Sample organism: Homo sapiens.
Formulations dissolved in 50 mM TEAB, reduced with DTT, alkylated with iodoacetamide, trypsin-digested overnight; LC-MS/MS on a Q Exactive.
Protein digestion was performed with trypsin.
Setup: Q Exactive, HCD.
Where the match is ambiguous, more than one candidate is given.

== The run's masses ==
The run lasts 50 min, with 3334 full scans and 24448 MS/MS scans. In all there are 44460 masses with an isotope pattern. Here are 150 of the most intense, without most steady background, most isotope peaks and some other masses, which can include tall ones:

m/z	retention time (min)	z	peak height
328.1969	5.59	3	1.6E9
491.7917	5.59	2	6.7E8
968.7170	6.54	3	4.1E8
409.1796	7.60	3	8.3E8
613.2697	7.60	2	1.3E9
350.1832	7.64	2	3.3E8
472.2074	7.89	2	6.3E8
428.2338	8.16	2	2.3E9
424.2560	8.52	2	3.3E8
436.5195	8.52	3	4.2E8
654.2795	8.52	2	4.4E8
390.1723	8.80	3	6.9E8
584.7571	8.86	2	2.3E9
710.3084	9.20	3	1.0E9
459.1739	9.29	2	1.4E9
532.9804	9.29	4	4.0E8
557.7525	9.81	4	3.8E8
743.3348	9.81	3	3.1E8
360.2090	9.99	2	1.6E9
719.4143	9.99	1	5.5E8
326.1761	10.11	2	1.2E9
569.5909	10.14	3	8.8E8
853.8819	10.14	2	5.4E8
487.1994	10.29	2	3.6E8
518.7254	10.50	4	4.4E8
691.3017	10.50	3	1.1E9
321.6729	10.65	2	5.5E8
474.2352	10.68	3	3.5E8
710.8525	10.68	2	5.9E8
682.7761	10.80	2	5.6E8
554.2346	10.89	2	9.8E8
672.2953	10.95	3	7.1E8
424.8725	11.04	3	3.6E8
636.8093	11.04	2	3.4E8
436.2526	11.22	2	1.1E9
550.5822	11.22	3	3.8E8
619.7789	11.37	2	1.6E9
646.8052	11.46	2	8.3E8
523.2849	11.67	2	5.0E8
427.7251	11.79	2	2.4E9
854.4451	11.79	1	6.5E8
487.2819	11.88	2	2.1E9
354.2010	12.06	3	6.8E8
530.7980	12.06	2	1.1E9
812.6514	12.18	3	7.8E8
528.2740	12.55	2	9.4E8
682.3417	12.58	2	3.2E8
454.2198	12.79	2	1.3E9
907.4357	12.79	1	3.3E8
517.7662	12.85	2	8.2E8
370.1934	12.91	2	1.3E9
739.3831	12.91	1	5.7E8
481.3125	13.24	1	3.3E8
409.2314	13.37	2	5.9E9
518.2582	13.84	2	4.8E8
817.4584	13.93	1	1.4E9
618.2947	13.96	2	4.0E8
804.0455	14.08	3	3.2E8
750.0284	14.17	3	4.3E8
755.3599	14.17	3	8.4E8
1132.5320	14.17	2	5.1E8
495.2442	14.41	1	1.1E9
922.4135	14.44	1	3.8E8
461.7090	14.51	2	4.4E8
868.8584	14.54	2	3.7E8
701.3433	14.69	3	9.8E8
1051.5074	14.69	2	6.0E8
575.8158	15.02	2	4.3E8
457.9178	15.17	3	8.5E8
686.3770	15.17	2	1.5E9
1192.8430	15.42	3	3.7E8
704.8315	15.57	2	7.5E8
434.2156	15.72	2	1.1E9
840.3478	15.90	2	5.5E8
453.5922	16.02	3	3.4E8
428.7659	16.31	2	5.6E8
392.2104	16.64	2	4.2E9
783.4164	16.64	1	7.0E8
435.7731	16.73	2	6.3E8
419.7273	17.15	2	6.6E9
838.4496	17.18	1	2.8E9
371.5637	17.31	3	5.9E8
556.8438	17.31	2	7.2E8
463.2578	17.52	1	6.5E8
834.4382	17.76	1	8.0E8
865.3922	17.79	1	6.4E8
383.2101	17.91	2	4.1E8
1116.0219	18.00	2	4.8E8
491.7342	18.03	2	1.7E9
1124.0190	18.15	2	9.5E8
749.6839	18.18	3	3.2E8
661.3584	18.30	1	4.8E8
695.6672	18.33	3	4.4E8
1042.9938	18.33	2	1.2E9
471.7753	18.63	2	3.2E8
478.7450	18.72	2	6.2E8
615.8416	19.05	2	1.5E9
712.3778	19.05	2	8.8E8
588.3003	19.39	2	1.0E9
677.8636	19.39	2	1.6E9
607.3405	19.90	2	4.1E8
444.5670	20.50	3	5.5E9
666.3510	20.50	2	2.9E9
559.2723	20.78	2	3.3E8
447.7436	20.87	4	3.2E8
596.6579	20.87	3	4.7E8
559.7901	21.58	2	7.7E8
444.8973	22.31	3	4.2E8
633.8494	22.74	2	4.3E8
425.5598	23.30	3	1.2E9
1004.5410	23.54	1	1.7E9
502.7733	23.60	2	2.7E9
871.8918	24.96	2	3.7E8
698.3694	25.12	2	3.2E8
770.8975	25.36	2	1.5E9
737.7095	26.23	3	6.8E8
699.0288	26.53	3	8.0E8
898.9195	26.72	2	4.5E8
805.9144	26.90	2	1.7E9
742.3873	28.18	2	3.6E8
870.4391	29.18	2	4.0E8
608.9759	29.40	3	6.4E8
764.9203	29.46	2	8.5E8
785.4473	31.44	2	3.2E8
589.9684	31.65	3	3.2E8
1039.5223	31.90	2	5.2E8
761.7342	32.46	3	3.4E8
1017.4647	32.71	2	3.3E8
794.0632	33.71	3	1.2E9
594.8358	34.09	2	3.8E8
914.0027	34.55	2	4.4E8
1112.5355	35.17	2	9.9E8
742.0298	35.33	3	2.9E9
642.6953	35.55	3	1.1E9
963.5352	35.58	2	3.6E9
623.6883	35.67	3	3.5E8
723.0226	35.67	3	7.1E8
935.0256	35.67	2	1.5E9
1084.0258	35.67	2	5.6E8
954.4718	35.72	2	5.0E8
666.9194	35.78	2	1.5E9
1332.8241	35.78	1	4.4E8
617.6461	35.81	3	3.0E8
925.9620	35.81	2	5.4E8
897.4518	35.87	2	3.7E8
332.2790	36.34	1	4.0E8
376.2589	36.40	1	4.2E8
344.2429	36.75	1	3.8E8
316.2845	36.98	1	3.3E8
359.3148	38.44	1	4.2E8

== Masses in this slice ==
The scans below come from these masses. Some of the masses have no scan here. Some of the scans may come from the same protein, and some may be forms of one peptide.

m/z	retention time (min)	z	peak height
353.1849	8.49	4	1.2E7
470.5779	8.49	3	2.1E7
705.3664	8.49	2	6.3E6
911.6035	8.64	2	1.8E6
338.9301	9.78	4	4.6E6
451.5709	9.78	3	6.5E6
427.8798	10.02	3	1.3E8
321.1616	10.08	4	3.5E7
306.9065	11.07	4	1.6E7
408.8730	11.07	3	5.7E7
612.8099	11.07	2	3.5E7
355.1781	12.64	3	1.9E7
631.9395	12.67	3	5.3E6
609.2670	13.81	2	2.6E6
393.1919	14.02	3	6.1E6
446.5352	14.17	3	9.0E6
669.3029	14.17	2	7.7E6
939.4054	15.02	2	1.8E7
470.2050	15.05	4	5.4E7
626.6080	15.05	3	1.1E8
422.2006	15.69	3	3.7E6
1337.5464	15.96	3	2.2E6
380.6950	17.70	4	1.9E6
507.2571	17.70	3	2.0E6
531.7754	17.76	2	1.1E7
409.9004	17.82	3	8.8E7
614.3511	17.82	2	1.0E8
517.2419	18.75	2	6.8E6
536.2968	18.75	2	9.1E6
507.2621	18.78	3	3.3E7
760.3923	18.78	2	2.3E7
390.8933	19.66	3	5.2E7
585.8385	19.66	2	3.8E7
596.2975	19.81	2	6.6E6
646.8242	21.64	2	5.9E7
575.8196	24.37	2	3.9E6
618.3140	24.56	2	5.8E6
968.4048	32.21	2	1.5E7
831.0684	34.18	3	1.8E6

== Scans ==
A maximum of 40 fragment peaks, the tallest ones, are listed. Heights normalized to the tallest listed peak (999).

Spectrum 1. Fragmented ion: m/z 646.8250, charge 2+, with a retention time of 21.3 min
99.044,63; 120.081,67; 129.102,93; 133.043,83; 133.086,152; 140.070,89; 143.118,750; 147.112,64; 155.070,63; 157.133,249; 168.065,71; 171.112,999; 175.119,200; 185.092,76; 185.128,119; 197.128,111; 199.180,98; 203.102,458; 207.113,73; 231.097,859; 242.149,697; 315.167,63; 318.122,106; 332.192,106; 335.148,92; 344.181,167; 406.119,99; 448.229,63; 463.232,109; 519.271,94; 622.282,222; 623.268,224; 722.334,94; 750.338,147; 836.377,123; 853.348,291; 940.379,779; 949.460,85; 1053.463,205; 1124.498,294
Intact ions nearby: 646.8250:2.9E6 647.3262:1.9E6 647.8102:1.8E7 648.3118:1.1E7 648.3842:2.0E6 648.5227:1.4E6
Identified fragments:
m/z 147.112: y1
m/z 332.192: y3
m/z 463.232: y4
m/z 623.268: y5
m/z 722.334: y6
m/z 836.377: y7
m/z 949.460: y8
m/z 231.097: b2
m/z 344.181: b3
m/z 129.102: y1-H2O
m/z 315.167: y3-NH3
m/z 203.102: a2
m/z 406.119: C[Carbamidomethyl]MN internal
m/z 133.043: immonium C(cam)
Assignment: TELLNVC[Carbamidomethyl]MNAK
Estimated probability: 99%

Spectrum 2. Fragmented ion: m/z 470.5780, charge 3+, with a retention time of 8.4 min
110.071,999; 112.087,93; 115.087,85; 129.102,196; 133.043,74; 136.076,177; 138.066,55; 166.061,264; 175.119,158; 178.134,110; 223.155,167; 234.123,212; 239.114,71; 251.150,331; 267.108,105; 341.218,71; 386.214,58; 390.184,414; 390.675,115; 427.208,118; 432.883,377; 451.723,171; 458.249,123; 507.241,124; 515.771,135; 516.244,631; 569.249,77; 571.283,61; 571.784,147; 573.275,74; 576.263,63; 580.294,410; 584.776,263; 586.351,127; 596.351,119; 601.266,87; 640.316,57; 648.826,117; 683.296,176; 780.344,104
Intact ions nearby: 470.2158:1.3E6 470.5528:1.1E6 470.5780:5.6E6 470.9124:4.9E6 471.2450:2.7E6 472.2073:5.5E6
Identified fragments:
m/z 586.351: y4
m/z 515.771: y7 2+
m/z 580.294: y8 2+
m/z 648.826: y9 2+
m/z 432.883: y9 3+
m/z 251.150: b2
m/z 129.102: y1-H2O
m/z 571.283: y8-H2O 2+
m/z 571.784: y8-NH3 2+
m/z 640.316: y9-NH3 2+
m/z 223.155: a2
m/z 110.071: immonium H
m/z 112.087: immonium R-NH3
m/z 133.043: immonium C(cam)
Assignment: LHEQC[Carbamidomethyl]RPWRK
Estimated probability: 90%

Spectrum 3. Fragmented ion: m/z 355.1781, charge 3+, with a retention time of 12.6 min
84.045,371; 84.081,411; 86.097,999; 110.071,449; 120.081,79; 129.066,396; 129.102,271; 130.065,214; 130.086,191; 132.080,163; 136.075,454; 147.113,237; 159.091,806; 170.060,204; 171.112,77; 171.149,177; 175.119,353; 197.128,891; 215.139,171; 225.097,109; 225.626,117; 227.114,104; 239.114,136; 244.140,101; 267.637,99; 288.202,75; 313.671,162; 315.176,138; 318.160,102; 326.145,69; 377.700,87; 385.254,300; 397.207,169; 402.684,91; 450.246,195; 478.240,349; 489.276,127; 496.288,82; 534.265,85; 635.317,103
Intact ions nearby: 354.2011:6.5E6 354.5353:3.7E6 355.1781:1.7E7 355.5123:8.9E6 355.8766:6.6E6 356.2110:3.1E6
Identified fragments:
m/z 147.113: y1
m/z 397.207: y3
m/z 534.265: y4
m/z 267.637: y4 2+
m/z 635.317: y5
m/z 318.160: y5 2+
m/z 129.102: y1-H2O
m/z 130.086: y1-NH3
m/z 402.684: y6-NH3 2+
m/z 215.139: a2
m/z 225.097: HS internal
m/z 239.114: TH internal
m/z 326.145: THS internal
m/z 84.045: immonium E-H2O
m/z 84.081: immonium K-NH3
m/z 86.097: immonium L/I
m/z 110.071: immonium H
m/z 136.075: immonium Y
m/z 159.091: immonium W
Assignment: EIWTHSYK
Estimated probability: 70%
Also possible: anything else 30%

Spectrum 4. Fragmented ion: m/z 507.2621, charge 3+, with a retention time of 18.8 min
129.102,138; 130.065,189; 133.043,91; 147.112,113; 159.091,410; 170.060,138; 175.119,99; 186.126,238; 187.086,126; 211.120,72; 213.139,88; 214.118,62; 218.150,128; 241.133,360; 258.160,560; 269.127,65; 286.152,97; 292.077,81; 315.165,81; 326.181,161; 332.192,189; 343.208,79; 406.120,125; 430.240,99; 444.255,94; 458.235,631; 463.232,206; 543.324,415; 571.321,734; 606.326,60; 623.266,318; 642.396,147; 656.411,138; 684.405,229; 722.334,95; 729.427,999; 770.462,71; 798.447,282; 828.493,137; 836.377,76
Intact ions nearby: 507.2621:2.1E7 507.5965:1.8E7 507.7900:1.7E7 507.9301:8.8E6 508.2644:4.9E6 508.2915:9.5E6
Compared with scan 1, the neutral mass is about 227.13 Da heavier. Shared peaks include that scan's y1, y3, y4, y5, y6 and y7. Moved by the same mass: scan 1's b2 to 458.235 (b4 here), b3 to 571.321 (b5 here).
Identified fragments:
m/z 147.112: y1
m/z 218.150: y2
m/z 332.192: y3
m/z 463.232: y4
m/z 623.266: y5
m/z 722.334: y6
m/z 836.377: y7
m/z 458.235: b4
m/z 571.321: b5
m/z 684.405: b6
m/z 798.447: b7
m/z 129.102: y1-H2O
m/z 315.165: y3-NH3
m/z 211.120: b2-NH3
m/z 430.240: a4
m/z 543.324: a5
m/z 656.411: a6
m/z 406.120: C[Carbamidomethyl]MN internal
m/z 133.043: immonium C(cam)
Assignment: ARTELLNVC[Carbamidomethyl]MNAK
Estimated probability: 99%

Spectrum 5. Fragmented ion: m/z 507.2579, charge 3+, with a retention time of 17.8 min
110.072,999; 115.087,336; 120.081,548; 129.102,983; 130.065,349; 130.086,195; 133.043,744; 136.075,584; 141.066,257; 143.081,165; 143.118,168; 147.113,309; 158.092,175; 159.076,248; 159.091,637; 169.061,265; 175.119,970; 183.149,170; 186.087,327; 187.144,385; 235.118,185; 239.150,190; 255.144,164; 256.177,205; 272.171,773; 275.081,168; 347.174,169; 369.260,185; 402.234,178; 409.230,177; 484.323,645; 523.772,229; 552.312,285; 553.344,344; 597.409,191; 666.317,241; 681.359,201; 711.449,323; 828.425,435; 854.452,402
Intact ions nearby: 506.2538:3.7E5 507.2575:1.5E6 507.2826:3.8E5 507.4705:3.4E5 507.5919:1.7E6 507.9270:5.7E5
Identified fragments:
m/z 175.119: y1
m/z 272.171: y2
m/z 409.230: y3
m/z 666.317: y5
m/z 256.177: b2
m/z 369.260: b3
m/z 553.344: b5
m/z 854.452: b7
m/z 158.092: y1-NH3
m/z 255.144: y2-NH3
m/z 239.150: b2-NH3
m/z 120.081: b2-NH3 2+
m/z 235.118: PH internal
m/z 110.072: immonium H
m/z 133.043: immonium C(cam)
m/z 159.091: immonium W
Assignment: VRLPSWDC[Carbamidomethyl]PHPR
Estimated probability: 99%

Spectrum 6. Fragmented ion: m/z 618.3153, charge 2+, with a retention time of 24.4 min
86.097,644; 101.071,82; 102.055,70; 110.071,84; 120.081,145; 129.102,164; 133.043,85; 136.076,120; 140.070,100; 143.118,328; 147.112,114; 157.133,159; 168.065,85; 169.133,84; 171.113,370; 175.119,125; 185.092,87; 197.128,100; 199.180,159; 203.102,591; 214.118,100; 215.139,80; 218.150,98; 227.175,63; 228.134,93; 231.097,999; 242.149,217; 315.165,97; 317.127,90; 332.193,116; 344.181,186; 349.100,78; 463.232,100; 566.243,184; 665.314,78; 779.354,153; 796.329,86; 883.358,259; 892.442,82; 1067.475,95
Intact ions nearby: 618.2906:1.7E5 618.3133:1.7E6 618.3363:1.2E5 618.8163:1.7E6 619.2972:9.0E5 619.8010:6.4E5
Compared with scan 1, this peptide measures about 57.02 Da lighter. Shared peaks include that scan's b2, b3, y1, y3 and y4. Moved by the same mass: scan 1's y5 to 566.243, y6 to 665.314, y7 to 779.354, y8 to 892.442.
Identified fragments:
m/z 147.112: y1
m/z 218.150: y2
m/z 332.193: y3
m/z 463.232: y4
m/z 566.243: y5
m/z 665.314: y6
m/z 779.354: y7
m/z 892.442: y8
m/z 231.097: b2
m/z 344.181: b3
m/z 129.102: y1-H2O
m/z 315.165: y3-NH3
m/z 203.102: a2
m/z 199.180: LL-CO internal
m/z 214.118: NV internal
m/z 227.175: LL internal
m/z 228.134: LN internal
m/z 317.127: NVC internal
m/z 349.100: CMN internal
m/z 86.097: immonium L/I
m/z 102.055: immonium E
Assignment: TELLNVCMNAK
Estimated probability: 99%

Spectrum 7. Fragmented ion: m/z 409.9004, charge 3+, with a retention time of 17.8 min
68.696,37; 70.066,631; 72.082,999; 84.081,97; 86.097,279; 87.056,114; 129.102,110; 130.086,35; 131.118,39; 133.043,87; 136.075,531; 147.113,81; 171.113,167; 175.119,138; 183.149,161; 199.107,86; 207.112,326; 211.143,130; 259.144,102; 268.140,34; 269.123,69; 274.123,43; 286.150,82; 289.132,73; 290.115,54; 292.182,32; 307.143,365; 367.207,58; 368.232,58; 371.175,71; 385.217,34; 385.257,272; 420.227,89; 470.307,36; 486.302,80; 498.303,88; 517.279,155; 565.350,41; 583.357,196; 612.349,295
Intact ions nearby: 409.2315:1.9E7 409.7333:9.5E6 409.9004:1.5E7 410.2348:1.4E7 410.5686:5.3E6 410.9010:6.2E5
Identified fragments:
m/z 147.113: y1
m/z 307.143: y2
m/z 420.227: y3
m/z 517.279: y4
m/z 259.144: y4 2+
m/z 286.150: b2
m/z 385.217: b3
m/z 498.303: b4
m/z 612.349: b5
m/z 129.102: y1-H2O
m/z 130.086: y1-NH3
m/z 289.132: y2-H2O
m/z 290.115: y2-NH3
m/z 268.140: b2-H2O
m/z 269.123: b2-NH3
m/z 367.207: b3-H2O
m/z 470.307: a4
m/z 183.149: PL-CO internal
m/z 211.143: PL internal
m/z 274.123: LC[Carbamidomethyl] internal
m/z 371.175: PLC[Carbamidomethyl] internal
m/z 70.066: immonium P
m/z 72.082: immonium V
m/z 84.081: immonium K-NH3
m/z 86.097: immonium L/I
m/z 87.056: immonium N
m/z 133.043: immonium C(cam)
Assignment: ERVLNVPLC[Carbamidomethyl]K
Estimated probability: 99%

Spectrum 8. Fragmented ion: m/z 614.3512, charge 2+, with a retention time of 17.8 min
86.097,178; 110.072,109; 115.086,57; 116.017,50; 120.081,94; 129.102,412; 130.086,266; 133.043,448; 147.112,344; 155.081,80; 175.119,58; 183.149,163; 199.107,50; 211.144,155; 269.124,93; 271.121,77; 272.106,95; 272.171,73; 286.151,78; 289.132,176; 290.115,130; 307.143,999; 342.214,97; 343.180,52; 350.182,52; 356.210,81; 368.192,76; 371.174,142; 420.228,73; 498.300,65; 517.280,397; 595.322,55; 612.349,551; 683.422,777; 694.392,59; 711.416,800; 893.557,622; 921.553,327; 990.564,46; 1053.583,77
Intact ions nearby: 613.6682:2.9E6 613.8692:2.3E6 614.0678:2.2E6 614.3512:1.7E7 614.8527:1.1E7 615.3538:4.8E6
Same neutral mass as scan 7, at another charge and at about the same time. Recurring here: scan 7's b2, b4, b5, y1, y2, y3 and y4.
Identified fragments:
m/z 147.112: y1
m/z 307.143: y2
m/z 420.228: y3
m/z 517.280: y4
m/z 286.151: b2
m/z 498.300: b4
m/z 612.349: b5
m/z 711.416: b6
m/z 356.210: b6 2+
m/z 921.553: b8
m/z 129.102: y1-H2O
m/z 130.086: y1-NH3
m/z 289.132: y2-H2O
m/z 290.115: y2-NH3
m/z 269.124: b2-NH3
m/z 368.192: b3-NH3
m/z 595.322: b5-NH3
m/z 694.392: b6-NH3
m/z 683.422: a6
m/z 893.557: a8
m/z 183.149: PL-CO internal
m/z 211.144: PL internal
m/z 371.174: PLC[Carbamidomethyl] internal
m/z 86.097: immonium L/I
m/z 133.043: immonium C(cam)
Assignment: ERVLNVPLC[Carbamidomethyl]K
Estimated probability: 99%

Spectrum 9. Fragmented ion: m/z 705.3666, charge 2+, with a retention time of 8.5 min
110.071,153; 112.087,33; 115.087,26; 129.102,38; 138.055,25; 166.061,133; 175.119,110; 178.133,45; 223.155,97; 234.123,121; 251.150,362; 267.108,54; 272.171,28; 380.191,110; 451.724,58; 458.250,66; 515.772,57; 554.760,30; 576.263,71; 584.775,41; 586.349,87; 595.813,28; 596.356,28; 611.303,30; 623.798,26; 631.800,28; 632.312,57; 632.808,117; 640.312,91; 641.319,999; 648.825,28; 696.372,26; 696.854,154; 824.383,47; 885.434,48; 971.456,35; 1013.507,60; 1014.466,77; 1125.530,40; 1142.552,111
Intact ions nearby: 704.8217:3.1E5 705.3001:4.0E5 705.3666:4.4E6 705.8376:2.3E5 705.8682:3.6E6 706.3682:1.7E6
Same neutral mass as scan 2, at another charge and at about the same time. Shared peaks include that scan's b2, y4, y7 2+ and y9 2+.
Identified fragments:
m/z 586.349: y4
m/z 515.772: y7 2+
m/z 648.825: y9 2+
m/z 251.150: b2
m/z 380.191: b3
m/z 824.383: b6
m/z 632.312: b9 2+
m/z 129.102: y1-H2O
m/z 1013.507: y7-NH3
m/z 1142.552: y8-NH3
m/z 640.312: y9-NH3 2+
m/z 623.798: b9-NH3 2+
m/z 223.155: a2
m/z 696.854: precursor-NH3 2+
m/z 267.108: HE internal
m/z 110.071: immonium H
m/z 112.087: immonium R-NH3
Assignment: LHEQC[Carbamidomethyl]RPWRK
Estimated probability: 99%

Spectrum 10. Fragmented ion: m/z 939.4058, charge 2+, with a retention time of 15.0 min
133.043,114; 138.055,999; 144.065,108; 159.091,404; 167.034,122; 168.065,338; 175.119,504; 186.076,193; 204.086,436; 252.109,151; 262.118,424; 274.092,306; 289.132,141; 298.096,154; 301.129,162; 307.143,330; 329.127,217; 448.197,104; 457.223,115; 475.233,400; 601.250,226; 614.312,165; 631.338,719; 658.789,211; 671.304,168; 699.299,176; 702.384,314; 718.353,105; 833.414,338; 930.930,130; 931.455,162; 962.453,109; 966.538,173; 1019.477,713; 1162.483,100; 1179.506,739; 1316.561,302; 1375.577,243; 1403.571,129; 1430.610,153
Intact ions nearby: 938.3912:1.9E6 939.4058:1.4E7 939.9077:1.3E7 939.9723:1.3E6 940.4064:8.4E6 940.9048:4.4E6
Identified fragments:
m/z 175.119: y1
m/z 631.338: y5
m/z 833.414: y7
m/z 962.453: y8
m/z 1019.477: y9
m/z 1179.506: y10
m/z 1316.561: y11
m/z 658.789: y11 2+
m/z 1430.610: y12
m/z 262.118: b2
m/z 448.197: b3
m/z 699.299: b5
m/z 614.312: y5-NH3
m/z 1162.483: y10-NH3
m/z 671.304: a5
m/z 252.109: NH internal
m/z 289.132: C[Carbamidomethyl]K internal
m/z 298.096: HC[Carbamidomethyl] internal
m/z 301.129: NW internal
m/z 329.127: PAC[Carbamidomethyl] internal
m/z 457.223: PAC[Carbamidomethyl]K internal
m/z 133.043: immonium C(cam)
m/z 159.091: immonium W
Assignment: FNWNHC[Carbamidomethyl]GEMAPAC[Carbamidomethyl]KR
Estimated probability: 99%

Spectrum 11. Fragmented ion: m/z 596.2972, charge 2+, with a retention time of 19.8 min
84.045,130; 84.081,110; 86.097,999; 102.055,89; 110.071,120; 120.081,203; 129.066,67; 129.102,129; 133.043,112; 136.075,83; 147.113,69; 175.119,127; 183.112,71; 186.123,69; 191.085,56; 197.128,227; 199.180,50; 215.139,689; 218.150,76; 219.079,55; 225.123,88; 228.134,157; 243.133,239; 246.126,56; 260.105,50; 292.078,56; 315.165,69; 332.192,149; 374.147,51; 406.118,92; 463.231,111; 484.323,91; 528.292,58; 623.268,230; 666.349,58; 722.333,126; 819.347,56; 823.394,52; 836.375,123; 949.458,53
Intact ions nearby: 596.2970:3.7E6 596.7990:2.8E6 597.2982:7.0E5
Compared with scan 6, the neutral mass is about 44.04 Da lighter. Shared peaks include scan 6's y1, y2, y3 and y4.
Identified fragments:
m/z 147.113: y1
m/z 218.150: y2
m/z 332.192: y3
m/z 463.231: y4
m/z 623.268: y5
m/z 722.333: y6
m/z 836.375: y7
m/z 949.458: y8
m/z 243.133: b2
m/z 129.102: y1-H2O
m/z 315.165: y3-NH3
m/z 819.347: y7-NH3
m/z 225.123: b2-H2O
m/z 102.055: a1
m/z 215.139: a2
m/z 228.134: LN internal
m/z 260.105: VC[Carbamidomethyl] internal
m/z 292.078: C[Carbamidomethyl]M internal
m/z 374.147: NVC[Carbamidomethyl] internal
m/z 406.118: C[Carbamidomethyl]MN internal
m/z 84.045: immonium E-H2O
m/z 84.081: immonium K-NH3
m/z 86.097: immonium L/I
m/z 133.043: immonium C(cam)
Assignment: ELLNVC[Carbamidomethyl]MNAK
Estimated probability: 99%

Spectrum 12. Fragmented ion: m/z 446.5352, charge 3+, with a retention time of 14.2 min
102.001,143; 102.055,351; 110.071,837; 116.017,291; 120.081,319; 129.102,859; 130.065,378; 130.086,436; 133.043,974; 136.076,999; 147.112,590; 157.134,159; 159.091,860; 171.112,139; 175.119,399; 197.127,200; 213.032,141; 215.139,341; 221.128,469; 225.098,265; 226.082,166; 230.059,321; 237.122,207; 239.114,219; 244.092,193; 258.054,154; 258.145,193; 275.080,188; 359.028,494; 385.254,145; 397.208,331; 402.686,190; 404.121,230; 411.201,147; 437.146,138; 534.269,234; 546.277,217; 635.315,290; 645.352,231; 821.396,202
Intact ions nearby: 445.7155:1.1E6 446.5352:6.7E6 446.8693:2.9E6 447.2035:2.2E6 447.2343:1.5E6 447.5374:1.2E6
Identified fragments:
m/z 147.112: y1
m/z 397.208: y3
m/z 534.269: y4
m/z 635.315: y5
m/z 821.396: y6
m/z 411.201: y6 2+
m/z 275.080: b2
m/z 404.121: b3
m/z 129.102: y1-H2O
m/z 130.086: y1-NH3
m/z 402.686: y6-NH3 2+
m/z 258.054: b2-NH3
m/z 133.043: a1
m/z 225.098: HS internal
m/z 226.082: NE-H2O internal
m/z 239.114: TH internal
m/z 244.092: NE internal
m/z 102.055: immonium E
m/z 110.071: immonium H
m/z 136.076: immonium Y
m/z 159.091: immonium W
Assignment: C[Carbamidomethyl]NEIWTHSYK
Estimated probability: 99%

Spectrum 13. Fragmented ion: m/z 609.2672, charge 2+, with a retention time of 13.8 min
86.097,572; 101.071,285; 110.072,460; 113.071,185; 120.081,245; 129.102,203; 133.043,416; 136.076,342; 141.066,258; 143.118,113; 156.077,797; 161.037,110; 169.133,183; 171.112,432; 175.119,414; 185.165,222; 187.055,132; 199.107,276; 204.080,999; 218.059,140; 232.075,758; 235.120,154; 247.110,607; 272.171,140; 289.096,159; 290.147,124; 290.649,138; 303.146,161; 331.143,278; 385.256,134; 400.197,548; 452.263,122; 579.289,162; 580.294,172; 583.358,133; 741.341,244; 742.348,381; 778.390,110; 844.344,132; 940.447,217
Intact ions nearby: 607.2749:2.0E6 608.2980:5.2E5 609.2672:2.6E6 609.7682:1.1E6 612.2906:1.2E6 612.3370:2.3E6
Identified fragments:
m/z 156.077: y1
m/z 303.146: y2
m/z 400.197: y3
m/z 232.075: b2
m/z 331.143: b3
m/z 133.043: a1
m/z 204.080: a2
m/z 101.071: immonium Q
m/z 110.072: immonium H
m/z 120.081: immonium F
Assignment: C[Carbamidomethyl]AVGAAC[Carbamidomethyl]QPFH
Estimated probability: 99%

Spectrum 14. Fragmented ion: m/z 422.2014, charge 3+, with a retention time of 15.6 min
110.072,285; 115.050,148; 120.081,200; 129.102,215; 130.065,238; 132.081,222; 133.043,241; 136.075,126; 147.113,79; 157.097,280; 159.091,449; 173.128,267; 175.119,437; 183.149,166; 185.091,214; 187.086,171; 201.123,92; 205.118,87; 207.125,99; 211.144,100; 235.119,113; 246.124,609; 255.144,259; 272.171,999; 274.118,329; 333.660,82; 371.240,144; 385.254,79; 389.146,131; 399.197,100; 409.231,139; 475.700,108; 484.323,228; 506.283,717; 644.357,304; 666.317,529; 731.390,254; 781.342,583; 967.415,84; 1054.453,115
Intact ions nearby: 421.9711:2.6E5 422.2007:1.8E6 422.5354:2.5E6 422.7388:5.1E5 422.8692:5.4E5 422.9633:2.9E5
Compared with scan 5, the neutral mass is about 255.17 Da lighter. Recurring here: that scan's y1, y2, y3 and y5.
Identified fragments:
m/z 175.119: y1
m/z 272.171: y2
m/z 409.231: y3
m/z 205.118: y3 2+
m/z 506.283: y4
m/z 666.317: y5
m/z 333.660: y5 2+
m/z 781.342: y6
m/z 967.415: y7
m/z 1054.453: y8
m/z 211.144: b2
m/z 255.144: y2-NH3
m/z 475.700: y7-NH3 2+
m/z 183.149: a2
m/z 157.097: PS-CO internal
m/z 185.091: PS internal
m/z 207.125: PH-CO internal
m/z 235.119: PH internal
m/z 246.124: SW-CO internal
m/z 274.118: SW internal
m/z 389.146: SWD internal
m/z 110.072: immonium H
m/z 133.043: immonium C(cam)
m/z 159.091: immonium W
Assignment: LPSWDC[Carbamidomethyl]PHPR
Estimated probability: 99%

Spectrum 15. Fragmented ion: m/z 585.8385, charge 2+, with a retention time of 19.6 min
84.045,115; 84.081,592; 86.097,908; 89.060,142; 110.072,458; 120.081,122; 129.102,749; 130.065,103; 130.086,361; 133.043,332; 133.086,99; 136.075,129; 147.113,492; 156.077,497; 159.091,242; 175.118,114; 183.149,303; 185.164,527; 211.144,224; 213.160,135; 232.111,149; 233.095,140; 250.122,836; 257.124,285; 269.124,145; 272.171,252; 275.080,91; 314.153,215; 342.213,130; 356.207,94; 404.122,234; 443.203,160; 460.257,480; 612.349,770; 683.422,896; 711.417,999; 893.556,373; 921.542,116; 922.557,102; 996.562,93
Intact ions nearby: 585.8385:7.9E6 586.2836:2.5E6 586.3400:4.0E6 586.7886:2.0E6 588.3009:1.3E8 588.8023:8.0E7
Relative to scan 7, this peptide measures about 57.02 Da lighter. Shared peaks include that scan's b5 and y1. Shifted by that mass: scan 7's y2 to 250.122, y4 to 460.257.
Identified fragments:
m/z 147.113: y1
m/z 250.122: y2
m/z 460.257: y4
m/z 612.349: b5
m/z 711.417: b6
m/z 356.207: b6 2+
m/z 921.542: b8
m/z 129.102: y1-H2O
m/z 130.086: y1-NH3
m/z 232.111: y2-H2O
m/z 233.095: y2-NH3
m/z 269.124: b2-NH3
m/z 683.422: a6
m/z 893.556: a8
m/z 183.149: PL-CO internal
m/z 185.164: VL-CO internal
m/z 211.144: PL internal
m/z 213.160: VL internal
m/z 314.153: PLC internal
m/z 84.045: immonium E-H2O
m/z 84.081: immonium K-NH3
m/z 86.097: immonium L/I
Assignment: ERVLNVPLCK
Estimated probability: 80%
Also possible: anything else 20%

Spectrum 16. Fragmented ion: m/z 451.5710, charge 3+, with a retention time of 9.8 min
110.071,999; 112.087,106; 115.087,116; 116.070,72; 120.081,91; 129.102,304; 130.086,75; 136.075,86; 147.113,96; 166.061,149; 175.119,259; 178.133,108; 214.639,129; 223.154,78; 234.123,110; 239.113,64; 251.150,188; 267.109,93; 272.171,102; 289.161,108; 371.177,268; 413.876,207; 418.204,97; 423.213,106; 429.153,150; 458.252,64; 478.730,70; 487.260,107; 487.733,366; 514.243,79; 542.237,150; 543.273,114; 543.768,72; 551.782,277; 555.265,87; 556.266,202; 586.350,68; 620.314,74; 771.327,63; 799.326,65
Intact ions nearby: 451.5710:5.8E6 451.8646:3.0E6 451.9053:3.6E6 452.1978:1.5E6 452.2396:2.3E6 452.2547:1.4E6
Relative to scan 2, the neutral mass is about 57.02 Da lighter. Recurring here: that scan's b2 and y4. Shifted by that mass, divided by the ion's charge: scan 2's y7 2+ to 487.260, y8 2+ to 551.782, y9 2+ to 620.314, y9 3+ to 413.876.
Identified fragments:
m/z 147.113: y1
m/z 586.350: y4
m/z 487.260: y7 2+
m/z 551.782: y8 2+
m/z 620.314: y9 2+
m/z 413.876: y9 3+
m/z 251.150: b2
m/z 129.102: y1-H2O
m/z 130.086: y1-NH3
m/z 543.273: y8-NH3 2+
m/z 223.154: a2
m/z 110.071: immonium H
m/z 112.087: immonium R-NH3
Assignment: LHEQCRPWRK
Estimated probability: 99%

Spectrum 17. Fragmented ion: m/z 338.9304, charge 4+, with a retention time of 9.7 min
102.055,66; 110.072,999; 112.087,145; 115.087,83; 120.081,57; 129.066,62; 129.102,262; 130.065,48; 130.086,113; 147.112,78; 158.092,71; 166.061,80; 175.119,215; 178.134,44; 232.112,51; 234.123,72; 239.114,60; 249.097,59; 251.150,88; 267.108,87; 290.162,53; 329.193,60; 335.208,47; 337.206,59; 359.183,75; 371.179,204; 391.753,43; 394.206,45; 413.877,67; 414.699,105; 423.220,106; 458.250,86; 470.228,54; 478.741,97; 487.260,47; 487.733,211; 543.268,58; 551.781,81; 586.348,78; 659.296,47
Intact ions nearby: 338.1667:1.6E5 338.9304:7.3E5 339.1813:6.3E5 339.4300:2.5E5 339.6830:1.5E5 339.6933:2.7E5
Same neutral mass as scan 16, at another charge and at about the same time. The peaks in common include scan 16's b2, y1, y4, y7 2+, y8 2+ and y9 3+.
Identified fragments:
m/z 147.112: y1
m/z 586.348: y4
m/z 487.260: y7 2+
m/z 551.781: y8 2+
m/z 413.877: y9 3+
m/z 251.150: b2
m/z 129.102: y1-H2O
m/z 130.086: y1-NH3
m/z 543.268: y8-NH3 2+
m/z 102.055: immonium E
m/z 110.072: immonium H
m/z 112.087: immonium R-NH3
Assignment: LHEQCRPWRK
Estimated probability: 99%

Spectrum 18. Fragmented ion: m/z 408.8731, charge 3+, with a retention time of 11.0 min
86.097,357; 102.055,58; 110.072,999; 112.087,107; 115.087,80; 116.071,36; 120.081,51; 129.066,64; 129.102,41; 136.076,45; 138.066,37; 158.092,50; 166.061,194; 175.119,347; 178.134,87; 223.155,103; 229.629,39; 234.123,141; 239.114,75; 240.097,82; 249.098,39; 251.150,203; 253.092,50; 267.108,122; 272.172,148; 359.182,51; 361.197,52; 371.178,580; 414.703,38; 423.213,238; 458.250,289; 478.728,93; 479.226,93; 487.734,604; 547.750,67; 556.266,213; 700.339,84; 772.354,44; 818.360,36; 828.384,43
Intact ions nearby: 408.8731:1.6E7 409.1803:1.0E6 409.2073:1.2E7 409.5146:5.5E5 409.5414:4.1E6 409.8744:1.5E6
Against scan 16, the neutral mass is about 128.09 Da lighter. The peaks in common include scan 16's b2. Shifted by that mass, divided by the ion's charge: scan 16's y4 to 458.250 (y3 here), y7 2+ to 423.213 (y6 2+ here), y8 2+ to 487.734 (y7 2+ here), y9 2+ to 556.266 (y8 2+ here), y9 3+ to 371.178 (y8 3+ here).
Identified fragments:
m/z 175.119: y1
m/z 361.197: y2
m/z 458.250: y3
m/z 229.629: y3 2+
m/z 359.182: y5 2+
m/z 423.213: y6 2+
m/z 487.734: y7 2+
m/z 556.266: y8 2+
m/z 371.178: y8 3+
m/z 251.150: b2
m/z 158.092: y1-NH3
m/z 700.339: y5-NH3
m/z 828.384: y6-NH3
m/z 414.703: y6-NH3 2+
m/z 478.728: y7-H2O 2+
m/z 479.226: y7-NH3 2+
m/z 547.750: y8-NH3 2+
m/z 223.155: a2
m/z 239.114: HE-CO internal
m/z 249.098: HE-H2O internal
m/z 267.108: HE internal
m/z 86.097: immonium L/I
m/z 102.055: immonium E
m/z 110.072: immonium H
m/z 112.087: immonium R-NH3
Assignment: LHEQCRPWR
Estimated probability: 99%

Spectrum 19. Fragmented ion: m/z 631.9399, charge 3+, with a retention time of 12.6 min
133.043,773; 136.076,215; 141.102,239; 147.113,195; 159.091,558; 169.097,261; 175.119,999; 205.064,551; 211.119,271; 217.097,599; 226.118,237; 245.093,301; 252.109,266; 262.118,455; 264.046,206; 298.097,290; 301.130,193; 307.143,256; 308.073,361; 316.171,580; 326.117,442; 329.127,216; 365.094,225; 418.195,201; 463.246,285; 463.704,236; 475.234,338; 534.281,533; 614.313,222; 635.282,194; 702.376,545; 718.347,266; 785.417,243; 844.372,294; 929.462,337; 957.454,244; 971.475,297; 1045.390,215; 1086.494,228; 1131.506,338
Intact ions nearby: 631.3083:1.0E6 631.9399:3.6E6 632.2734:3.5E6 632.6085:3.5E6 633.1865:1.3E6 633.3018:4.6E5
Identified fragments:
m/z 175.119: y1
m/z 463.246: y3
m/z 534.281: y4
m/z 316.171: y5 2+
m/z 702.376: y6
m/z 262.118: b2
m/z 1045.390: b8
m/z 614.313: y5-NH3
m/z 971.475: y9-CH4SO
m/z 1131.506: y10-CH4SO
m/z 245.093: b2-NH3
m/z 329.127: PAC[Carbamidomethyl] internal
m/z 133.043: immonium C(cam)
m/z 159.091: immonium W
Assignment: FNWNHC[Carbamidomethyl]GEM[Oxidation]APAC[Carbamidomethyl]KR
Estimated probability: 99%

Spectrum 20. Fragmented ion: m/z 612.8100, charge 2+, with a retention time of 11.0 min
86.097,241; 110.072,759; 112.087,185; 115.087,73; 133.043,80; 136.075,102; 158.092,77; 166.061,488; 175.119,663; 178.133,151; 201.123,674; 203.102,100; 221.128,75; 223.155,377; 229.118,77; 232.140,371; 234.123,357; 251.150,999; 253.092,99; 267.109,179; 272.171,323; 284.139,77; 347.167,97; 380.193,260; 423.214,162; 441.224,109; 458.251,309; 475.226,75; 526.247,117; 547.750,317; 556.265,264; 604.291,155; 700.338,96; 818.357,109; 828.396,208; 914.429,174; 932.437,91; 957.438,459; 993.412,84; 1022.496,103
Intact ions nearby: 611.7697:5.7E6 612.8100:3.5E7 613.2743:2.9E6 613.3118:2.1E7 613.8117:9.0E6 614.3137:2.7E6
The same neutral mass as scan 18, in a different charge state and at about the same time. Recurring here: that scan's b2, y1, y3, y6 2+ and y8 2+.
Identified fragments:
m/z 175.119: y1
m/z 458.251: y3
m/z 423.214: y6 2+
m/z 556.265: y8 2+
m/z 251.150: b2
m/z 380.193: b3
m/z 158.092: y1-NH3
m/z 441.224: y3-NH3
m/z 700.338: y5-NH3
m/z 828.396: y6-NH3
m/z 957.438: y7-NH3
m/z 547.750: y8-NH3 2+
m/z 223.155: a2
m/z 604.291: precursor-NH3 2+
m/z 267.109: HE internal
m/z 284.139: PW internal
m/z 86.097: immonium L/I
m/z 110.072: immonium H
m/z 112.087: immonium R-NH3
Assignment: LHEQCRPWR
Estimated probability: 99%

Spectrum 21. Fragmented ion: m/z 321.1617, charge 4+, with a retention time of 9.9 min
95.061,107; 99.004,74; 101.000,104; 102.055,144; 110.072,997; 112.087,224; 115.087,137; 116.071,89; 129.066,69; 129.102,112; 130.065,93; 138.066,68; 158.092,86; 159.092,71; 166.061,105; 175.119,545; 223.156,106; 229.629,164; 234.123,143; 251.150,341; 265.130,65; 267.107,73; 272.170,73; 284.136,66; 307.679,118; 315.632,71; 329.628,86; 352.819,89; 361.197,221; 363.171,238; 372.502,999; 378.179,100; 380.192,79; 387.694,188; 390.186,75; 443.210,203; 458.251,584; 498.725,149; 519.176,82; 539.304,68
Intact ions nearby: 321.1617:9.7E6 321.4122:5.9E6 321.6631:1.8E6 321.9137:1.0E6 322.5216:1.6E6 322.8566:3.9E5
Compared with scan 20, the neutral mass is about 57.01 Da heavier. Recurring here: that scan's b2, b3, y1 and y3.
Identified fragments:
m/z 175.119: y1
m/z 361.197: y2
m/z 458.251: y3
m/z 229.629: y3 2+
m/z 307.679: y4 2+
m/z 387.694: y5 2+
m/z 390.186: y8 3+
m/z 251.150: b2
m/z 380.192: b3
m/z 158.092: y1-NH3
m/z 443.210: y6-NH3 2+
m/z 223.156: a2
m/z 267.107: HE internal
m/z 102.055: immonium E
m/z 110.072: immonium H
m/z 112.087: immonium R-NH3
m/z 159.092: immonium W
Assignment: LHEQC[Carbamidomethyl]RPWR
Estimated probability: 99%

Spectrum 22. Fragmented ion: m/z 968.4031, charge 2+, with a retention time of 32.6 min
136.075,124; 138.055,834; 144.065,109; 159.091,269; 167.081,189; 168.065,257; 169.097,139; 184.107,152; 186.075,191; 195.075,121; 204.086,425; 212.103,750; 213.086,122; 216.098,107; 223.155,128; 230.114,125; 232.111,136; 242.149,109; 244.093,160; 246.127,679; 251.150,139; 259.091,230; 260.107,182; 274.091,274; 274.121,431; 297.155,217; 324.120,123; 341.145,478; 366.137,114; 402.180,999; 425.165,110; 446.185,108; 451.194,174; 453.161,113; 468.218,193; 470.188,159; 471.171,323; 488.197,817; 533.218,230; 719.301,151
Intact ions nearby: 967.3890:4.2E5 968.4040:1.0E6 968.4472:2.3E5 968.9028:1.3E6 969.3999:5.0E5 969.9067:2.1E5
Identified fragments:
m/z 488.197: y4
m/z 274.121: b2
m/z 402.180: b3
m/z 533.218: b4
m/z 719.301: b5
m/z 259.091: y2-H2O
m/z 470.188: y4-H2O
m/z 471.171: y4-NH3
m/z 246.127: a2
m/z 169.097: PA internal
m/z 184.107: NP-CO internal
m/z 212.103: NP internal
m/z 213.086: DP internal
m/z 216.098: NE-CO internal
m/z 232.111: QM-CO internal
m/z 242.149: IQ internal
m/z 244.093: NE internal
m/z 260.107: QM internal
m/z 297.155: PAQ internal
m/z 341.145: PNE internal
m/z 446.185: QMW internal
m/z 468.218: PAQGN internal
m/z 159.091: immonium W
Assignment: C[Carbamidomethyl]IQMWFDPAQGNPNEE
Estimated probability: 90%

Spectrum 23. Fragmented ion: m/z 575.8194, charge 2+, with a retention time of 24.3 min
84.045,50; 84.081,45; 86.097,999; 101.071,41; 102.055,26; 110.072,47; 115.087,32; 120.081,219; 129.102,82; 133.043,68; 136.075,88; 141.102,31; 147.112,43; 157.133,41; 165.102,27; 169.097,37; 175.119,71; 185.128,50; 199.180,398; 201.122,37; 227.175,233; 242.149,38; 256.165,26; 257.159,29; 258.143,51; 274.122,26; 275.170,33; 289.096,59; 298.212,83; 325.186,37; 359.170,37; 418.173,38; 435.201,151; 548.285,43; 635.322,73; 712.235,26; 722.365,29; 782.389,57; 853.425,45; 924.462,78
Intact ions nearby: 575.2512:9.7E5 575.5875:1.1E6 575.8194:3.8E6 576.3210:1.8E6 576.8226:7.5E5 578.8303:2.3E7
Identified fragments:
m/z 147.112: y1
m/z 275.170: y2
m/z 435.201: y3
m/z 548.285: y4
m/z 635.322: y5
m/z 782.389: y6
m/z 853.425: y7
m/z 924.462: y8
m/z 227.175: b2
m/z 298.212: b3
m/z 129.102: y1-H2O
m/z 257.159: y2-H2O
m/z 258.143: y2-NH3
m/z 418.173: y3-NH3
m/z 199.180: a2
m/z 157.133: LA-CO internal
m/z 185.128: LA internal
m/z 201.122: SI internal
m/z 256.165: LAA internal
m/z 274.122: IC[Carbamidomethyl] internal
m/z 289.096: C[Carbamidomethyl]Q internal
m/z 84.045: immonium Q-NH3
m/z 84.081: immonium K-NH3
m/z 86.097: immonium L/I
m/z 101.071: immonium Q
m/z 120.081: immonium F
m/z 133.043: immonium C(cam)
Assignment: ILAAFSIC[Carbamidomethyl]QK
Estimated probability: 99%

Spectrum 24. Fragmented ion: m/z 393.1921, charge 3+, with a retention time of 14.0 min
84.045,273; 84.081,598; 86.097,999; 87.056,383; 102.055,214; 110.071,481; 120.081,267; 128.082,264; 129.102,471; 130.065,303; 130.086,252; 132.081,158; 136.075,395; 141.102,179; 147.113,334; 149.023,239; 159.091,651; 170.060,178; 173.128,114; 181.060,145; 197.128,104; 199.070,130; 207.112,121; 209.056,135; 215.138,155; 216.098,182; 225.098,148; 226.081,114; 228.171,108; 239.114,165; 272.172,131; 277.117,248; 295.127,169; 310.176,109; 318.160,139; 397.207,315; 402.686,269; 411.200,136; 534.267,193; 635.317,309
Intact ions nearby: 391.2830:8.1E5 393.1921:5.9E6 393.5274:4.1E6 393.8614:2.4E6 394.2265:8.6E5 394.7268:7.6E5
Relative to scan 12, this peptide measures about 160.03 Da lighter. Recurring here: that scan's y1, y3, y4, y5 and y6 2+.
Identified fragments:
m/z 147.113: y1
m/z 310.176: y2
m/z 397.207: y3
m/z 534.267: y4
m/z 635.317: y5
m/z 318.160: y5 2+
m/z 411.200: y6 2+
m/z 129.102: y1-H2O
m/z 130.086: y1-NH3
m/z 402.686: y6-NH3 2+
m/z 226.081: b2-H2O
m/z 87.056: a1
m/z 216.098: a2
m/z 225.098: HS internal
m/z 239.114: TH internal
m/z 84.045: immonium E-H2O
m/z 84.081: immonium K-NH3
m/z 86.097: immonium L/I
m/z 102.055: immonium E
m/z 110.071: immonium H
m/z 136.075: immonium Y
m/z 159.091: immonium W
Assignment: NEIWTHSYK
Estimated probability: 99%

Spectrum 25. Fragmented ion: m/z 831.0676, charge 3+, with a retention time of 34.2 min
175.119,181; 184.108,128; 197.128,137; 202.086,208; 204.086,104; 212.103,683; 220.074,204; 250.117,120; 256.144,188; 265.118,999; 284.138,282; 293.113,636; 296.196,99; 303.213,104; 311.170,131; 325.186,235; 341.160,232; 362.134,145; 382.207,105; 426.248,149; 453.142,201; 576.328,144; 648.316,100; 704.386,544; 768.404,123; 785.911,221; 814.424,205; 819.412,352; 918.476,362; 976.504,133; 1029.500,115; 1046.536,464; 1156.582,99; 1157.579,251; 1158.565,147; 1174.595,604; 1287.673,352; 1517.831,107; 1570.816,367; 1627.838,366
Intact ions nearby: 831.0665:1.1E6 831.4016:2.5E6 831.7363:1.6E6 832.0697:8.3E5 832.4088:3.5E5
Identified fragments:
m/z 303.213: y2
m/z 576.328: y4
m/z 704.386: y5
m/z 819.412: y6
m/z 918.476: y7
m/z 1046.536: y8
m/z 1174.595: y9
m/z 1287.673: y10
m/z 1570.816: y12
m/z 785.911: y12 2+
m/z 1627.838: y13
m/z 814.424: y13 2+
m/z 976.504: y16 2+
m/z 293.113: b2
m/z 453.142: b3
m/z 1029.500: y8-NH3
m/z 1156.582: y9-H2O
m/z 1157.579: y9-NH3
m/z 265.118: a2
m/z 184.108: PN-CO internal
m/z 212.103: PN internal
m/z 256.144: PW-CO internal
m/z 284.138: PW internal
m/z 325.186: PNL internal
m/z 341.160: GPW internal
m/z 382.207: PNLG internal
Assignment: YEC[Carbamidomethyl]SPNLGPWIQQVDQSWRK
Estimated probability: 99%

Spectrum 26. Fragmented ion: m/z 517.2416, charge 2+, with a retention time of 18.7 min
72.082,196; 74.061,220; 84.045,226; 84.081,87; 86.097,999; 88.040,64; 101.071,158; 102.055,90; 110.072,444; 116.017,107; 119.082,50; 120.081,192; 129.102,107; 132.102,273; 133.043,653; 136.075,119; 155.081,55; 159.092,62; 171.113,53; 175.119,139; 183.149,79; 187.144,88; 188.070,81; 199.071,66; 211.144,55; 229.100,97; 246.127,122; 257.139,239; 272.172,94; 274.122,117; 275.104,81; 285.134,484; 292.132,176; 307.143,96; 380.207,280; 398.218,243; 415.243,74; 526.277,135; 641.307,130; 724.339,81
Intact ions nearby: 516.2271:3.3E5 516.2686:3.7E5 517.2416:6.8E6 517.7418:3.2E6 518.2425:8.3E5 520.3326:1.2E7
Identified fragments:
m/z 132.102: y1
m/z 292.132: y2
m/z 285.134: b2
m/z 398.218: b3
m/z 526.277: b4
m/z 641.307: b5
m/z 274.122: y2-H2O
m/z 380.207: b3-H2O
m/z 724.339: b6-H2O
m/z 257.139: a2
m/z 74.061: immonium T
m/z 84.045: immonium Q-NH3
m/z 86.097: immonium L/I
m/z 88.040: immonium D
m/z 101.071: immonium Q
m/z 110.072: immonium H
m/z 120.081: immonium F
m/z 133.043: immonium C(cam)
Assignment: HFIQDTC[Carbamidomethyl]L
Estimated probability: 99%

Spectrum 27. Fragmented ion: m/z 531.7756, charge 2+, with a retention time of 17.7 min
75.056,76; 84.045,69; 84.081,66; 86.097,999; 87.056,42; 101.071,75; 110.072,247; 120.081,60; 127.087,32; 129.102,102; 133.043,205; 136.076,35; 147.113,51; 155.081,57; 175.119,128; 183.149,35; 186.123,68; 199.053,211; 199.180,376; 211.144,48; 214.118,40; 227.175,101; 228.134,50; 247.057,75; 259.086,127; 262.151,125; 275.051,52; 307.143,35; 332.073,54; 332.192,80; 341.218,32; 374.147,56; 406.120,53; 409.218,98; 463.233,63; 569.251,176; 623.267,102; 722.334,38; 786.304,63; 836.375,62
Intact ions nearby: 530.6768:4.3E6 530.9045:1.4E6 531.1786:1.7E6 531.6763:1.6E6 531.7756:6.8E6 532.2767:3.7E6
Against scan 11, the neutral mass is about 129.04 Da lighter. Recurring here: that scan's y1, y3, y4, y5, y6 and y7.
Identified fragments:
m/z 147.113: y1
m/z 332.192: y3
m/z 463.233: y4
m/z 623.267: y5
m/z 722.334: y6
m/z 836.375: y7
m/z 227.175: b2
m/z 341.218: b3
m/z 129.102: y1-H2O
m/z 199.180: a2
m/z 186.123: NV-CO internal
m/z 214.118: NV internal
m/z 228.134: LN internal
m/z 374.147: NVC[Carbamidomethyl] internal
m/z 406.120: C[Carbamidomethyl]MN internal
m/z 84.081: immonium K-NH3
m/z 86.097: immonium L/I
m/z 87.056: immonium N
m/z 133.043: immonium C(cam)
Assignment: LLNVC[Carbamidomethyl]MNAK
Estimated probability: 90%

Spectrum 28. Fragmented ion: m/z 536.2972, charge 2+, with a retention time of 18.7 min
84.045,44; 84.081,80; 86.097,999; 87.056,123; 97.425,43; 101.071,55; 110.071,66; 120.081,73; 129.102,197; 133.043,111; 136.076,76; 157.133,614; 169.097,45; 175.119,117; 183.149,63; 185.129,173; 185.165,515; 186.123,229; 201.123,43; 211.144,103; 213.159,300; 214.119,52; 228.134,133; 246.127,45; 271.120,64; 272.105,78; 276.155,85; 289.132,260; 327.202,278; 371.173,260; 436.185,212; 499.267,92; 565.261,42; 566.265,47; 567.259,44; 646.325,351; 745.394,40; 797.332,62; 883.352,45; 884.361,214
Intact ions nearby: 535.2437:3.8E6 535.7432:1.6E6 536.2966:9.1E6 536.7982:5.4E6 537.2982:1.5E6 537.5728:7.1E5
Identified fragments:
m/z 276.155: y2
m/z 436.185: y3
m/z 646.325: y5
m/z 745.394: y6
m/z 213.159: b2
m/z 327.202: b3
m/z 185.165: a2
m/z 183.149: PL-CO internal
m/z 186.123: NV-CO internal
m/z 211.144: PL internal
m/z 214.119: NV internal
m/z 228.134: LN internal
m/z 289.132: C[Carbamidomethyl]K internal
m/z 371.173: PLC[Carbamidomethyl] internal
m/z 499.267: PLC[Carbamidomethyl]K internal
m/z 84.045: immonium E-H2O
m/z 84.081: immonium K-NH3
m/z 86.097: immonium L/I
m/z 87.056: immonium N
m/z 133.043: immonium C(cam)
Assignment: VLNVPLC[Carbamidomethyl]KE
Estimated probability: 98%

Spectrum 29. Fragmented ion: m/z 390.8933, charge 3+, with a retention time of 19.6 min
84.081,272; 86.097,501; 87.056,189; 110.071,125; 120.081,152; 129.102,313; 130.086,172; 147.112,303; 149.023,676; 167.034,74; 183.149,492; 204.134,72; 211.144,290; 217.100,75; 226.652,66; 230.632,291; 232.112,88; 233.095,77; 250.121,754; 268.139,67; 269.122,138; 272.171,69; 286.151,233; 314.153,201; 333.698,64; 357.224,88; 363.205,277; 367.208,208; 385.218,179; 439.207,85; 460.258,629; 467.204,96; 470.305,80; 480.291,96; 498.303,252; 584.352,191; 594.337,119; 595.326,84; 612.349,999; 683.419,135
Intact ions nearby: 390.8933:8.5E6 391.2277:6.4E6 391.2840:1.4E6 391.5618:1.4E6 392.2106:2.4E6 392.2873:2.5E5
Against scan 7, this peptide measures about 57.02 Da lighter. The peaks in common include scan 7's b2, b3, b4, b5 and y1. Shifted by that mass, divided by the ion's charge: that scan's y2 to 250.121, y3 to 363.205, y4 to 460.258, y4 2+ to 230.632.
Identified fragments:
m/z 147.112: y1
m/z 250.121: y2
m/z 363.205: y3
m/z 460.258: y4
m/z 230.632: y4 2+
m/z 286.151: b2
m/z 385.218: b3
m/z 498.303: b4
m/z 612.349: b5
m/z 129.102: y1-H2O
m/z 130.086: y1-NH3
m/z 232.112: y2-H2O
m/z 233.095: y2-NH3
m/z 268.139: b2-H2O
m/z 269.122: b2-NH3
m/z 367.208: b3-H2O
m/z 480.291: b4-H2O
m/z 594.337: b5-H2O
m/z 357.224: a3
m/z 470.305: a4
m/z 584.352: a5
m/z 183.149: PL-CO internal
m/z 211.144: PL internal
m/z 217.100: LC internal
m/z 314.153: PLC internal
m/z 84.081: immonium K-NH3
m/z 86.097: immonium L/I
m/z 87.056: immonium N
Assignment: ERVLNVPLCK
Estimated probability: 99%

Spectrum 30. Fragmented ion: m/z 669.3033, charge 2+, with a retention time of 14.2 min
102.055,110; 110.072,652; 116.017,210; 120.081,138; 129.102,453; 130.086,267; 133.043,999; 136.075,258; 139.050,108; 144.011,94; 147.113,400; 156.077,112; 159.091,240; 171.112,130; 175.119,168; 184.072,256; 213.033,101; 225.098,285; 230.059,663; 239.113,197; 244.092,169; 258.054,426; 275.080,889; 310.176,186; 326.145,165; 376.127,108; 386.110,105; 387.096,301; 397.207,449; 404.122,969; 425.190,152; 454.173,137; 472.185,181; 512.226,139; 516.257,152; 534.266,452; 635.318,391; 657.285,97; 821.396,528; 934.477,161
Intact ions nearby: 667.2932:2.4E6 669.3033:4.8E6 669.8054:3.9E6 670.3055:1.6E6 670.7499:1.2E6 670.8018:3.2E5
The same neutral mass as scan 12, in a different charge state and at about the same time. Shared peaks include scan 12's b2, b3, y1, y3, y4, y5 and y6.
Identified fragments:
m/z 147.113: y1
m/z 310.176: y2
m/z 397.207: y3
m/z 534.266: y4
m/z 635.318: y5
m/z 821.396: y6
m/z 934.477: y7
m/z 275.080: b2
m/z 404.122: b3
m/z 129.102: y1-H2O
m/z 130.086: y1-NH3
m/z 516.257: y4-H2O
m/z 258.054: b2-NH3
m/z 386.110: b3-H2O
m/z 387.096: b3-NH3
m/z 133.043: a1
m/z 376.127: a3
m/z 225.098: HS internal
m/z 239.113: TH internal
m/z 244.092: NE internal
m/z 326.145: THS internal
m/z 425.190: WTH internal
m/z 512.226: WTHS internal
m/z 102.055: immonium E
m/z 110.072: immonium H
m/z 136.075: immonium Y
m/z 159.091: immonium W
Assignment: C[Carbamidomethyl]NEIWTHSYK
Estimated probability: 99%

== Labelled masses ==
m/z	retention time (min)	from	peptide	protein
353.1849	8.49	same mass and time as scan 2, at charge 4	LHEQC[Carbamidomethyl]RPWRK	FOLR1
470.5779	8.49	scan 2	LHEQC[Carbamidomethyl]RPWRK	FOLR1
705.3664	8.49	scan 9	LHEQC[Carbamidomethyl]RPWRK	FOLR1
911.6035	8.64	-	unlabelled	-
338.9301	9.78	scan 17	LHEQCRPWRK	FOLR1
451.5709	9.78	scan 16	LHEQCRPWRK	FOLR1
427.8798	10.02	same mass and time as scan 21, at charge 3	LHEQC[Carbamidomethyl]RPWR	FOLR1
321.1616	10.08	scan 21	LHEQC[Carbamidomethyl]RPWR	FOLR1
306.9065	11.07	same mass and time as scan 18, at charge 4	LHEQCRPWR	FOLR1
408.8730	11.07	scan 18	LHEQCRPWR	FOLR1
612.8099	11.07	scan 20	LHEQCRPWR	FOLR1
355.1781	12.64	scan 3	EIWTHSYK (uncertain)	FOLR1, if the peptide is right
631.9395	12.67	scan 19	FNWNHC[Carbamidomethyl]GEM[Oxidation]APAC[Carbamidomethyl]KR	FOLR1
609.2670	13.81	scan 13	C[Carbamidomethyl]AVGAAC[Carbamidomethyl]QPFH	FOLR1
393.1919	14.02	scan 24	NEIWTHSYK	FOLR1
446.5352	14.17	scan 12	C[Carbamidomethyl]NEIWTHSYK	FOLR1
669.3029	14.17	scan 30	C[Carbamidomethyl]NEIWTHSYK	FOLR1
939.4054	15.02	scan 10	FNWNHC[Carbamidomethyl]GEMAPAC[Carbamidomethyl]KR	FOLR1
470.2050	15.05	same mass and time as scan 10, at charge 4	FNWNHC[Carbamidomethyl]GEMAPAC[Carbamidomethyl]KR	FOLR1
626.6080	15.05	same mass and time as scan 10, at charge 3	FNWNHC[Carbamidomethyl]GEMAPAC[Carbamidomethyl]KR	FOLR1
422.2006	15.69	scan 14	LPSWDC[Carbamidomethyl]PHPR	CCN5
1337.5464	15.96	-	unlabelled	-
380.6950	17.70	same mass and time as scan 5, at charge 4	VRLPSWDC[Carbamidomethyl]PHPR	CCN5
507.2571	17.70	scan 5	VRLPSWDC[Carbamidomethyl]PHPR	CCN5
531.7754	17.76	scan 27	LLNVC[Carbamidomethyl]MNAK	FOLR1 (or a close relative)
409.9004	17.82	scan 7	ERVLNVPLC[Carbamidomethyl]K	FOLR1
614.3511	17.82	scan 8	ERVLNVPLC[Carbamidomethyl]K	FOLR1
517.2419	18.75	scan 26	HFIQDTC[Carbamidomethyl]L	FOLR1 (or a close relative)
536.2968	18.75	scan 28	VLNVPLC[Carbamidomethyl]KE	FOLR1
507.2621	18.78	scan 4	ARTELLNVC[Carbamidomethyl]MNAK	FOLR1
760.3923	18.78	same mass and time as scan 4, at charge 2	ARTELLNVC[Carbamidomethyl]MNAK	FOLR1
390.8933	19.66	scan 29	ERVLNVPLCK	FOLR1
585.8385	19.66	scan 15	ERVLNVPLCK (uncertain)	FOLR1, if the peptide is right
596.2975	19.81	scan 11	ELLNVC[Carbamidomethyl]MNAK	FOLR1
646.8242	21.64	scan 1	TELLNVC[Carbamidomethyl]MNAK	FOLR1
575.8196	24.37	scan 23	ILAAFSIC[Carbamidomethyl]QK	OLR1
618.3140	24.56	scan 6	TELLNVCMNAK	FOLR1
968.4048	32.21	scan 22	C[Carbamidomethyl]IQMWFDPAQGNPNEE	FOLR1
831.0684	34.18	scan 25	YEC[Carbamidomethyl]SPNLGPWIQQVDQSWRK	FOLR1

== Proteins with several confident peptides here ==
- Scans 1, 2, 4, 6, 7, 8, 9, 10, 11, 12, 13, 16, 17, 18, 19, 20, 21, 22, 24, 25, 26, 27, 28, 29 and 30: 15 peptides of Folate receptor alpha (FOLR1, P15328). These scans cover residues 29-41, 53-62, 84-137, 169-179, 189-198 and 209-224 of its 257 residues. 2 of the peptides could also come from a close relative. Scans 3 and 15 may belong here too.
- Scans 5 and 14: 2 peptides of CCN family member 5 (CCN5, O76076). These scans cover residues 138-149 of its 250 residues.